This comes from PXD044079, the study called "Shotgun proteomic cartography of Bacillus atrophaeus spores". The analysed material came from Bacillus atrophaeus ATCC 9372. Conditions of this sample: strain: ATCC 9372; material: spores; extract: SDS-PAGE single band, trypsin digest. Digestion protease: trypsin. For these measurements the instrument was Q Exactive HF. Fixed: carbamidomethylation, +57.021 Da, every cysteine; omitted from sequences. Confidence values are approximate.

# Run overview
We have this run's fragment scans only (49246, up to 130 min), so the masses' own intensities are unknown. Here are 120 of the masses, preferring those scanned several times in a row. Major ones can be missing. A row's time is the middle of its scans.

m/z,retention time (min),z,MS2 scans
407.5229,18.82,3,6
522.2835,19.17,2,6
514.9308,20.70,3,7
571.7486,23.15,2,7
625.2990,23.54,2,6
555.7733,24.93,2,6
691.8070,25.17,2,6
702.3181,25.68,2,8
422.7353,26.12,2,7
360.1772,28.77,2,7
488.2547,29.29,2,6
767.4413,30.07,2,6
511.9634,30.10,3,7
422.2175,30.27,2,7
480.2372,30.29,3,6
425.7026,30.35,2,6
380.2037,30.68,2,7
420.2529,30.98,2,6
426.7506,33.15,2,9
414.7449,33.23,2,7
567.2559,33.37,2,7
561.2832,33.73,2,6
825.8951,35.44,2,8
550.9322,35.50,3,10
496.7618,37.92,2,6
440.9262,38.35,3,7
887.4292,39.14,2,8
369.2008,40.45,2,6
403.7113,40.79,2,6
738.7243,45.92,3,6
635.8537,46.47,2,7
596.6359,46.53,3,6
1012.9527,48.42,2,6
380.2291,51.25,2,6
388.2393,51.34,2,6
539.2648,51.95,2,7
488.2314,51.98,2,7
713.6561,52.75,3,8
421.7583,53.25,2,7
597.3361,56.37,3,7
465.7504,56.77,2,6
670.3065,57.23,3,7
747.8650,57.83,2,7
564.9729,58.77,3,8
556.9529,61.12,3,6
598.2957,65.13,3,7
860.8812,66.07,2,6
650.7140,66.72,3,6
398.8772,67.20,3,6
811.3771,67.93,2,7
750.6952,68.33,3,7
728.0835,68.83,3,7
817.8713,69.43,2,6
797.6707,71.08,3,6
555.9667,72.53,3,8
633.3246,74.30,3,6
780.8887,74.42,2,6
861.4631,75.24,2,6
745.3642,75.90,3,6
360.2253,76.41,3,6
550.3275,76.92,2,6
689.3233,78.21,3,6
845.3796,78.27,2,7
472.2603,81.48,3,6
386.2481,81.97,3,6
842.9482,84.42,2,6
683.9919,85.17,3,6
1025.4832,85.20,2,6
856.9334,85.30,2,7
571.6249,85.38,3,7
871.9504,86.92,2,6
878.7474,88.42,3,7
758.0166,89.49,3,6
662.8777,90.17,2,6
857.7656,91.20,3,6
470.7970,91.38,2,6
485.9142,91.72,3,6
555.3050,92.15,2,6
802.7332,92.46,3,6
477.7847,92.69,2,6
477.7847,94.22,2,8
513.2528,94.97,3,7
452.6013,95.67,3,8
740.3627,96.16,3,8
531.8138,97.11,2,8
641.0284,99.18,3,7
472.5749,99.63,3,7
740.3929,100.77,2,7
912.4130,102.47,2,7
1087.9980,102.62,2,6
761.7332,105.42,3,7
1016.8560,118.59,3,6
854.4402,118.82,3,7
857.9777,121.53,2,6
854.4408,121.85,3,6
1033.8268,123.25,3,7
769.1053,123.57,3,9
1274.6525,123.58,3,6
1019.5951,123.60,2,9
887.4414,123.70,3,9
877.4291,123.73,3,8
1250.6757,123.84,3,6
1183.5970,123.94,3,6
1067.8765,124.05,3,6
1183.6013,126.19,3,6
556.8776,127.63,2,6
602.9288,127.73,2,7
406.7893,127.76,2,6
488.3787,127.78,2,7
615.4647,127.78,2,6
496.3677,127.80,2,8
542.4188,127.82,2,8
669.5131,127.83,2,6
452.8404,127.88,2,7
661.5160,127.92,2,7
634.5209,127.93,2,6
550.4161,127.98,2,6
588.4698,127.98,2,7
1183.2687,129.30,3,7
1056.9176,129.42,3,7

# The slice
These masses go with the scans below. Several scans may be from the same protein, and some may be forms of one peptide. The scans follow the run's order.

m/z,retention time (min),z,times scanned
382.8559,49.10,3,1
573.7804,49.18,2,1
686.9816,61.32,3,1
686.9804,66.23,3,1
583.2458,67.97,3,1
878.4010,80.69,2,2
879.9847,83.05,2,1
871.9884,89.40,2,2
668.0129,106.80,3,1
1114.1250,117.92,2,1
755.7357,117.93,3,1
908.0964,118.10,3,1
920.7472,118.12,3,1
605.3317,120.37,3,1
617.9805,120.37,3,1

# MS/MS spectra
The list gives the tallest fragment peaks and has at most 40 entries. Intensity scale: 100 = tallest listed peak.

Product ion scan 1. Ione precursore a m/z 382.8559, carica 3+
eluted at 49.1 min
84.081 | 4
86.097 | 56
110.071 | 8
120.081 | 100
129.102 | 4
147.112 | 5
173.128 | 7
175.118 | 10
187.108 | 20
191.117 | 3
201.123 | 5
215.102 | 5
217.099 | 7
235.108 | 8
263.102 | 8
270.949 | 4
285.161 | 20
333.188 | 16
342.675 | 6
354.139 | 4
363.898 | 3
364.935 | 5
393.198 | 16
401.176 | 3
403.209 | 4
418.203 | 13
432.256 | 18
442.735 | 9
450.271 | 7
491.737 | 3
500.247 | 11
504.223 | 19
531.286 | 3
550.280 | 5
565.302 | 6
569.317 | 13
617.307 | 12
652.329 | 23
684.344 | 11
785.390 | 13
Peptide matches:
  FDVTDHVTGR - 99%
Protein: DUF2553 family protein (BATR1942_14315, A0ABM5M0M6)
Peaks accounted for: 110.07 = Imm-H; 120.08 = Imm-F; 173.13 = int. VT-CO; 175.12 = y1; 187.11 = int. DV-CO; 201.12 = int. VT; 215.10 = int. DV; 235.11 = a2; 263.10 = b2; 285.16 = y5++; 333.19 = y3; 342.68 = y6++; 354.14 = int. TDH; 393.20 = y7++; 432.26 = y4; 442.74 = y8++; 491.74 = y9-NH3++; 500.25 = y9++; 569.32 = y5; 684.34 = y6; 785.39 = y7
Likely co-fragmented peptide: TRMDLLNER/3 at m/z 383.20, with 418.20 = y3; 504.22 = b4; 531.29 = y4; 617.31 = b5

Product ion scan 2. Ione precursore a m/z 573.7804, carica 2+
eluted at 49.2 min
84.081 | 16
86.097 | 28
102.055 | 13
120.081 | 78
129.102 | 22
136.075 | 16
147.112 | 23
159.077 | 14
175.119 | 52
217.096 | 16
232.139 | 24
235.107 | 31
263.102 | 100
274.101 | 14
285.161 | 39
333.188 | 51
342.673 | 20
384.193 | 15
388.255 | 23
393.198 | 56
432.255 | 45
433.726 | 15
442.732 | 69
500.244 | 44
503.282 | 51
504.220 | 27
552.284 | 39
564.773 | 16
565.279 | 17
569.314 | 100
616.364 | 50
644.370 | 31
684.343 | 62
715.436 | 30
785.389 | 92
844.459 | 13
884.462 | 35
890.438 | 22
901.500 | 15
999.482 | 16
The same neutral mass as scan 1, at another charge and at about the same time. Recurring here: that scan's y5, y5++, y6, y6++, y7, y7++, y8++ and y9++.
Peptide matches:
  FDVTDHVTGR - 99%
Protein: DUF2553 family protein (BATR1942_14315, A0ABM5M0M6)
Peaks accounted for: 120.08 = Imm-F; 159.08 = int. TG; 175.12 = y1; 232.14 = y2; 235.11 = a2; 263.10 = b2; 285.16 = y5++; 333.19 = y3; 342.67 = y6++; 384.19 = y7-H2O++; 393.20 = y7++; 432.26 = y4; 433.73 = y8-H2O++; 442.73 = y8++; 500.24 = y9++; 552.28 = y5-NH3; 564.77 = parent-H2O++; 565.28 = parent-H2O++ M+1; 569.31 = y5; 684.34 = y6; 785.39 = y7; 884.46 = y8; 999.48 = y9

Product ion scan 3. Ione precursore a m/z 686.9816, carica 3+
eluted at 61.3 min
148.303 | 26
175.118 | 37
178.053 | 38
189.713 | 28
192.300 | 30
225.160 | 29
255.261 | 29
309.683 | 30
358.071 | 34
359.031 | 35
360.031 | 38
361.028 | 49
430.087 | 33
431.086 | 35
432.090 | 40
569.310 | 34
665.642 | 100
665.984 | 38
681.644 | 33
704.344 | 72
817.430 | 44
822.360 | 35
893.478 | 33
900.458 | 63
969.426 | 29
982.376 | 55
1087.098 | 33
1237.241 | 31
Peptide matches:
  MRSENFGCLM(ox)ITHYQR - 90%
Protein: YurY (BATR1942_14270, A0ABN3ZCF9)
Peaks accounted for: 175.12 = y1; 665.64 = parent-CH4SO+++; 704.34 = y5; 817.43 = y6; 822.36 = b7; 900.46 = y7-CH4SO; 982.38 = b8

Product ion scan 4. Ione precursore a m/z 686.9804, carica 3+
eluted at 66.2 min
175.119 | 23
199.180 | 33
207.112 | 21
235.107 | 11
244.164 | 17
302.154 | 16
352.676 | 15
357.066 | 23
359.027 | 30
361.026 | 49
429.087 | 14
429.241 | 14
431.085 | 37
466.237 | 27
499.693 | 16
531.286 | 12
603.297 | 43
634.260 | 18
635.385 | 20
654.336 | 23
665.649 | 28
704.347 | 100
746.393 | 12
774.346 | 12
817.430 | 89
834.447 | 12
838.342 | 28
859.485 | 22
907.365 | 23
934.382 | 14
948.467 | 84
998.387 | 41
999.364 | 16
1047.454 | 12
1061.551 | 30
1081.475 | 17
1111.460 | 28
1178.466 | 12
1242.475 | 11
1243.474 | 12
The same precursor as scan 3, but 5 min later. A modification may sit on another residue here, which would move the fragments between the two sites. The peaks in common include that scan's y1, y5 and y6.
Peptide matches:
  M(ox)RSENFGCLMITHYQR - 99%
Protein: YurY (BATR1942_14270, A0ABN3ZCF9)
Peaks accounted for: 175.12 = y1; 302.15 = y4++; 352.68 = y5++; 466.24 = y3; 499.69 = b8++; 531.29 = y8++; 603.30 = y4; 634.26 = b5; 665.65 = parent-CH4SO+++; 704.35 = y5; 774.35 = b7-CH4SO; 817.43 = y6; 838.34 = b7; 934.38 = b15-NH3++; 948.47 = y7; 998.39 = b8; 1061.55 = y8; 1111.46 = b9

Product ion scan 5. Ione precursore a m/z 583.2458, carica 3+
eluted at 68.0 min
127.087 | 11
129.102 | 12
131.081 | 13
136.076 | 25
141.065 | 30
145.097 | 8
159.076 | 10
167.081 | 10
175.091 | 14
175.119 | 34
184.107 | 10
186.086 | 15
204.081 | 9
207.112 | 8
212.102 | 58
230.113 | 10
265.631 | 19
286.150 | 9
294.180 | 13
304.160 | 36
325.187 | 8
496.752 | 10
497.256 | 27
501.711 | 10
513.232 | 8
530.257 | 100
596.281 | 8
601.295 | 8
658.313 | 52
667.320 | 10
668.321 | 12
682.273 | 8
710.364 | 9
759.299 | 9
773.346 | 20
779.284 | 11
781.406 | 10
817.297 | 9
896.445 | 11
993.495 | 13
Peptide matches: unassigned

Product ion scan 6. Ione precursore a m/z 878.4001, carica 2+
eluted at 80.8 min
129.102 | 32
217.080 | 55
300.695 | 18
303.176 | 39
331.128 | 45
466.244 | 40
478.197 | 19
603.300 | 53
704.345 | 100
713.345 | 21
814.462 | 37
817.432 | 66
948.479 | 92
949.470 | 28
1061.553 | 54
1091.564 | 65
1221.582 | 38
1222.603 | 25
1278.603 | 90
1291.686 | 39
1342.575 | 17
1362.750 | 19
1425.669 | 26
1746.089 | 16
Relative to scan 4, the neutral mass is about 303.13 Da lighter. The peaks in common include scan 4's y3, y4, y5, y6, y7 and y8. Shifted by that mass: that scan's b5 to 331.13 (b3 here).
Peptide matches:
  SENFGCLMITHYQR - 99%
Protein: YurY (BATR1942_14270, A0ABN3ZCF9)
Peaks accounted for: 217.08 = b2; 303.18 = y2; 331.13 = b3; 466.24 = y3; 478.20 = b4; 603.30 = y4; 704.35 = y5; 713.35 = y11++; 817.43 = y6; 948.48 = y7; 1061.55 = y8; 1221.58 = y9; 1278.60 = y10; 1425.67 = y11

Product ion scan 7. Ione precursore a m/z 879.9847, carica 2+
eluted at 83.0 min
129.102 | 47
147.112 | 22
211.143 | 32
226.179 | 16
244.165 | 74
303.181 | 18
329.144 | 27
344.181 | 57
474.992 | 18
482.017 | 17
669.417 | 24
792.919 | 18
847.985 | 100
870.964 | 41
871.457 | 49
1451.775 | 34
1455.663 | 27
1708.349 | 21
Peptide matches:
  KRNEILQLM(ox)MIEPK - 30%
  KRNEILQLMM(ox)IEPK - 30%
Protein: YurY (BATR1942_14270, A0ABN3ZCF9), if the peptide is right
Peaks accounted for, taking the likeliest candidate: 129.10 = y1-H2O; 147.11 = y1; 244.17 = y2; 847.99 = parent-CH4SO++; 870.96 = parent-H2O++; 871.46 = parent-NH3++

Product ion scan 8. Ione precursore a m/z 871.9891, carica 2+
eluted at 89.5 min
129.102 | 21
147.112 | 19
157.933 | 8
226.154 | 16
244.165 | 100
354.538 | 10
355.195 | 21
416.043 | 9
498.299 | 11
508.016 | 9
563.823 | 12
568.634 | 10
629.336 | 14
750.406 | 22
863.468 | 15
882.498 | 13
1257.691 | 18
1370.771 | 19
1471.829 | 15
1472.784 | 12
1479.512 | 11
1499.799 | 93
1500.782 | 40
Peptide matches:
  KRNEILQLMMIEPK - 90%
Protein: YurY (BATR1942_14270, A0ABN3ZCF9)
Peaks accounted for: 129.10 = y1-H2O; 147.11 = y1; 226.15 = y2-H2O; 244.17 = y2; 355.20 = y3-H2O; 498.30 = b8++; 563.82 = b9++; 629.34 = b10++; 750.41 = b12++; 863.47 = parent-NH3++; 1257.69 = b10; 1370.77 = b11; 1499.80 = b12

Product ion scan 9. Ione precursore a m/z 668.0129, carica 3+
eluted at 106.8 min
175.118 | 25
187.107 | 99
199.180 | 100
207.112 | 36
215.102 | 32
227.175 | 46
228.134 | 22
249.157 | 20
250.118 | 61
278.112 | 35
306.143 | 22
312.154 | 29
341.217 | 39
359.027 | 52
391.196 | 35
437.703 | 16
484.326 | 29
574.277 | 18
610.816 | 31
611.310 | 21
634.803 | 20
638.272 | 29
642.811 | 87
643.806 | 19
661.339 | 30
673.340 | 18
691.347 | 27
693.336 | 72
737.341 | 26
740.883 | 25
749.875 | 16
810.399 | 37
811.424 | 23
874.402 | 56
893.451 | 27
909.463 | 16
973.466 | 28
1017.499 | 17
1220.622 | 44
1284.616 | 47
Peptide matches:
  LLNYITPDVVHVMM(ox)QGR - 60%
  LLNYITPDVVHVM(ox)MQGR - 40%
Protein: YurY (BATR1942_14270, A0ABN3ZCF9)
Peaks accounted for, taking the likeliest candidate: 175.12 = y1; 187.11 = int. DV-CO; 199.18 = a2; 215.10 = int. DV; 227.18 = b2; 228.13 = int. LN; 250.12 = int. NY-CO; 278.11 = int. NY; 312.15 = int. PDV; 341.22 = b3; 391.20 = int. LNY; 437.70 = y7++; 574.28 = y5-CH4SO; 610.82 = y11-CH4SO++; 638.27 = y5; 642.81 = y11++; 661.34 = y12-CH4SO++; 673.34 = y6-CH4SO; 693.34 = y12++; 737.34 = y6; 749.88 = y13++; 810.40 = y7-CH4SO; 874.40 = y7; 973.47 = y8; 1220.62 = y11-CH4SO; 1284.62 = y11

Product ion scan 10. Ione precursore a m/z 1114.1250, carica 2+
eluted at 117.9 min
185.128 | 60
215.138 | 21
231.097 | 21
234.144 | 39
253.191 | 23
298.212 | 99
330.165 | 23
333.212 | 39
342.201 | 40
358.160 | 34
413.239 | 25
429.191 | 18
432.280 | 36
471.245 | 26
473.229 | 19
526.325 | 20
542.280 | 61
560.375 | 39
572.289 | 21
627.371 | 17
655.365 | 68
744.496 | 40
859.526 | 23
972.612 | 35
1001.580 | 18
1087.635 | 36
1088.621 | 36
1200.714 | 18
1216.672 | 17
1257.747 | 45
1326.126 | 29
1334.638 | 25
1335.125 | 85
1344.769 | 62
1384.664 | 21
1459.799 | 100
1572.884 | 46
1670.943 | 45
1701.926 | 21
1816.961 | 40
Peptide matches:
  IAILDEIDSGLDIDALKVVSK - 99%
Protein: YurY (BATR1942_14270, A0ABN3ZCF9)
Peaks accounted for: 185.13 = b2; 234.14 = y2; 298.21 = b3; 333.21 = y3; 342.20 = int. ILD; 358.16 = int. LDE; 413.24 = int. AILD; 432.28 = y4; 471.25 = int. ILDE; 526.33 = b5; 560.38 = y5; 627.37 = a6; 655.37 = b6; 744.50 = y7; 859.53 = y8; 972.61 = y9; 1087.64 = y10; 1200.71 = y11; 1257.75 = y12; 1344.77 = y13; 1459.80 = y14; 1572.88 = y15; 1701.93 = y16; 1816.96 = y17

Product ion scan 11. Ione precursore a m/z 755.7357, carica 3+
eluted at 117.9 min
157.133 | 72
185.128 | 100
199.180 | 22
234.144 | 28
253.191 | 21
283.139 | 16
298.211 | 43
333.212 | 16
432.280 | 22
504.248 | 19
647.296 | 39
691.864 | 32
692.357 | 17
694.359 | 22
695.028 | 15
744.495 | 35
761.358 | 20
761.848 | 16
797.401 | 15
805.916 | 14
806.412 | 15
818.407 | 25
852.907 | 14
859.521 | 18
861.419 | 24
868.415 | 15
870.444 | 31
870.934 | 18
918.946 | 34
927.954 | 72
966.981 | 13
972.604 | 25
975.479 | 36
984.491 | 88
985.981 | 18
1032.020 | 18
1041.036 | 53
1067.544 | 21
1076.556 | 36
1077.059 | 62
Compared with scan 10, this peptide measures about 37.95 Da heavier. Recurring here: that scan's b2, b3, y2, y3, y4, y7, y8 and y9.
Peptide matches:
  IAILDEIDSGLDIDALKVVSK + a calcium ion in place of two protons (+37.947 Da) (site open) - 90%
Protein: YurY (BATR1942_14270, A0ABN3ZCF9)
Peaks accounted for: 157.13 = a2; 185.13 = b2; 234.14 = y2; 298.21 = b3; 333.21 = y3; 432.28 = y4; 694.36 = y19+++; 744.50 = y7; 797.40 = y15-NH3++; 805.92 = y15++; 806.41 = y15++ M+1; 859.52 = y8; 870.44 = y16++; 918.95 = y17-H2O++; 927.95 = y17++; 972.60 = y9; 975.48 = y18-H2O++; 984.49 = y18++; 1032.02 = y19-H2O++; 1041.04 = y19++; 1067.54 = y20-H2O++; 1076.56 = y20++; 1077.06 = y20++ M+1

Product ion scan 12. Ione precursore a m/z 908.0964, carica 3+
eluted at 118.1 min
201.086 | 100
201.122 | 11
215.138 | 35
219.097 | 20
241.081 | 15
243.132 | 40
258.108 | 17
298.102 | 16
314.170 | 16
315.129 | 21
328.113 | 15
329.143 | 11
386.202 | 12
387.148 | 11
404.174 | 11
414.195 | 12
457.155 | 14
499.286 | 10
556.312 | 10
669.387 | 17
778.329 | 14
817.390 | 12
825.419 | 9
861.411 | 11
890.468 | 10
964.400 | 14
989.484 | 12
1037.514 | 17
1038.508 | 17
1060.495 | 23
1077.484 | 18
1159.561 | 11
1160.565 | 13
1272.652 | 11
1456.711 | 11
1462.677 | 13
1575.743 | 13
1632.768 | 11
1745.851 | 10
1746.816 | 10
Peptide matches:
  LEAEGYDWIKQELGIEDETVGQEA - 90%
Protein: YurY (BATR1942_14270, A0ABN3ZCF9)
Peaks accounted for: 201.09 = y2-H2O; 201.12 = int. TV; 215.14 = a2; 219.10 = y2; 243.13 = b2; 258.11 = int. QE; 314.17 = b3; 315.13 = int. GQE; 329.14 = y3-H2O; 386.20 = int. KQE; 387.15 = y4-NH3; 404.17 = y4; 414.20 = int. VGQE; 499.29 = int. IKQE; 778.33 = b7; 964.40 = b8; 1077.48 = b9; 1462.68 = b12; 1575.74 = b13; 1632.77 = b14; 1745.85 = b15

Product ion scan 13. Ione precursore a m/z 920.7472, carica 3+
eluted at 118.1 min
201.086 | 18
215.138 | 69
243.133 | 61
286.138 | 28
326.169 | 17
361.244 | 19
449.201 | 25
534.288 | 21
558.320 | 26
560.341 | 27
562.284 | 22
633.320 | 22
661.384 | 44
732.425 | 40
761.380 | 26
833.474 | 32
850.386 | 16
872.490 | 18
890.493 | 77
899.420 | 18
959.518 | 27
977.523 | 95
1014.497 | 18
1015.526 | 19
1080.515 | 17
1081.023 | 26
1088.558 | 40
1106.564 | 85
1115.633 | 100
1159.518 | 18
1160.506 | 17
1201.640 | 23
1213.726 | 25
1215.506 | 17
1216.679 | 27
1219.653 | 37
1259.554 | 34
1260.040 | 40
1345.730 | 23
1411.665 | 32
Peptide matches:
  LEAEGYDWIKQELGIEDETVGQEA plus a potassium ion in place of a proton (+37.956 Da), site not determined - 30%
Protein: YurY (BATR1942_14270, A0ABN3ZCF9), if the peptide is right
Peaks accounted for: 215.14 = a2; 243.13 = b2; 1159.52 = y20++; 1215.51 = y21-NH3++; 1259.55 = y22++

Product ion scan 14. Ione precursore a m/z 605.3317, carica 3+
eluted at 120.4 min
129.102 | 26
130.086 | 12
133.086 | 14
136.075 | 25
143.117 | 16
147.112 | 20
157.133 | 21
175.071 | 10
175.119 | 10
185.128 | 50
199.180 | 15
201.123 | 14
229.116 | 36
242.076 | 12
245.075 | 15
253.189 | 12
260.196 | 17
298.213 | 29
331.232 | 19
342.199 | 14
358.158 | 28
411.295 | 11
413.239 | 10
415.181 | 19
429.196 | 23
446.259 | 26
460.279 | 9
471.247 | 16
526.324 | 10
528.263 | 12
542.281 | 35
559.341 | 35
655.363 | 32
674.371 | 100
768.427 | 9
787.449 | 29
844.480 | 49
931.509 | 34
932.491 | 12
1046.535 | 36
Relative to scan 10, this peptide measures about 413.26 Da lighter. Shared peaks include that scan's b2, b3, b5 and b6. Shifted by that mass: that scan's y5 to 147.11 (y1 here), y7 to 331.23 (y3 here), y8 to 446.26 (y4 here), y9 to 559.34 (y5 here), y10 to 674.37 (y6 here).
Peptide matches:
  IAILDEIDSGLDIDALK - 99%
Protein: YurY (BATR1942_14270, A0ABN3ZCF9)
Peaks accounted for: 129.10 = y1-H2O; 130.09 = y1-NH3; 147.11 = y1; 157.13 = a2; 185.13 = b2; 201.12 = int. LD-CO; 229.12 = int. LD; 245.08 = int. DE; 260.20 = y2; 298.21 = b3; 331.23 = y3; 342.20 = int. ILD; 358.16 = int. LDE; 411.30 = b4; 413.24 = int. AILD; 415.18 = int. DIDA; 446.26 = y4; 471.25 = int. ILDE; 526.32 = b5; 559.34 = y5; 655.36 = b6; 674.37 = y6; 787.45 = y7; 844.48 = y8; 931.51 = y9; 1046.54 = y10

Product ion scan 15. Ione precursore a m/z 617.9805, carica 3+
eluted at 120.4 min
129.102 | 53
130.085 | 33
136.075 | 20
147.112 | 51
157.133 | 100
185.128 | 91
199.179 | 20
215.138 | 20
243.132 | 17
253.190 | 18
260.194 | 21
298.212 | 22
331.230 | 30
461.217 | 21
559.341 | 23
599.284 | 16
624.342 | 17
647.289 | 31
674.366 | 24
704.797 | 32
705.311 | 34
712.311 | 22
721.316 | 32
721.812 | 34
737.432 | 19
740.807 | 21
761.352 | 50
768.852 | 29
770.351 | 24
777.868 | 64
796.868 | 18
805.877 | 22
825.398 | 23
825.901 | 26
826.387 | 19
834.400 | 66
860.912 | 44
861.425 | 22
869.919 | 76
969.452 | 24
Against scan 14, this peptide measures about 37.95 Da heavier. Recurring here: scan 14's b2, b3, y1, y2, y3 and y5. Shifted by that mass: that scan's y6 to 712.31, y7 to 825.40, y9 to 969.45.
Peptide matches:
  IAILDEIDSGLDIDALK, carrying a calcium ion in place of two protons (+37.947 Da) at an undetermined site - 90%
Protein: YurY (BATR1942_14270, A0ABN3ZCF9)
Peaks accounted for: 129.10 = y1-H2O; 130.09 = y1-NH3; 147.11 = y1; 157.13 = a2; 185.13 = b2; 215.14 = int. EI-CO; 243.13 = int. EI; 260.19 = y2; 298.21 = b3; 331.23 = y3; 559.34 = y5; 599.28 = y11++; 712.31 = y6; 721.32 = y13++; 721.81 = y13++ M+1; 768.85 = y14-H2O++; 777.87 = y14++; 825.40 = y7; 834.40 = y15++; 860.91 = y16-H2O++; 869.92 = y16++; 969.45 = y9

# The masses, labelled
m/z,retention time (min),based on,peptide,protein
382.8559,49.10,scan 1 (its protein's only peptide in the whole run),FDVTDHVTGR,DUF2553 family protein (A0ABM5M0M6) (rests on one peptide)
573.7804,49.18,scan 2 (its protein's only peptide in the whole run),FDVTDHVTGR,DUF2553 family protein (A0ABM5M0M6) (rests on one peptide)
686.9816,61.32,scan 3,MRSENFGCLM(ox)ITHYQR,YurY (A0ABN3ZCF9)
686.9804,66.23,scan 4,M(ox)RSENFGCLMITHYQR,YurY (A0ABN3ZCF9)
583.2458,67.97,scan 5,unassigned,-
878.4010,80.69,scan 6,SENFGCLMITHYQR,YurY (A0ABN3ZCF9)
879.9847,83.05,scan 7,KRNEILQLM(ox)MIEPK (only a guess),"YurY (A0ABN3ZCF9), if the peptide is right"
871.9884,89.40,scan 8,KRNEILQLMMIEPK,YurY (A0ABN3ZCF9)
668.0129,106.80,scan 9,LLNYITPDVVHVMM(ox)QGR (site uncertain),YurY (A0ABN3ZCF9)
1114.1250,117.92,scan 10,IAILDEIDSGLDIDALKVVSK,YurY (A0ABN3ZCF9)
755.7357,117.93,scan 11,"IAILDEIDSGLDIDALKVVSK plus a calcium ion in place of two protons (+37.947 Da), site not determined",YurY (A0ABN3ZCF9)
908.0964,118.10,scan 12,LEAEGYDWIKQELGIEDETVGQEA,YurY (A0ABN3ZCF9)
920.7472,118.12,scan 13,"LEAEGYDWIKQELGIEDETVGQEA, carrying a potassium ion in place of a proton (+37.956 Da) at an undetermined site (only a guess)","YurY (A0ABN3ZCF9), if the peptide is right"
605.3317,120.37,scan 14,IAILDEIDSGLDIDALK,YurY (A0ABN3ZCF9)
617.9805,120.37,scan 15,IAILDEIDSGLDIDALK with a calcium ion in place of two protons (+37.947 Da); the site is not settled,YurY (A0ABN3ZCF9)

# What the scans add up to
- Scans 3, 4, 6, 8, 9, 10, 11, 12, 14 and 15: 7 peptides of YurY (BATR1942_14270, A0ABN3ZCF9). These scans cover residues 154-188, 193-225 and 238-261 of its 261 residues. Scans 7 and 13 may belong here too.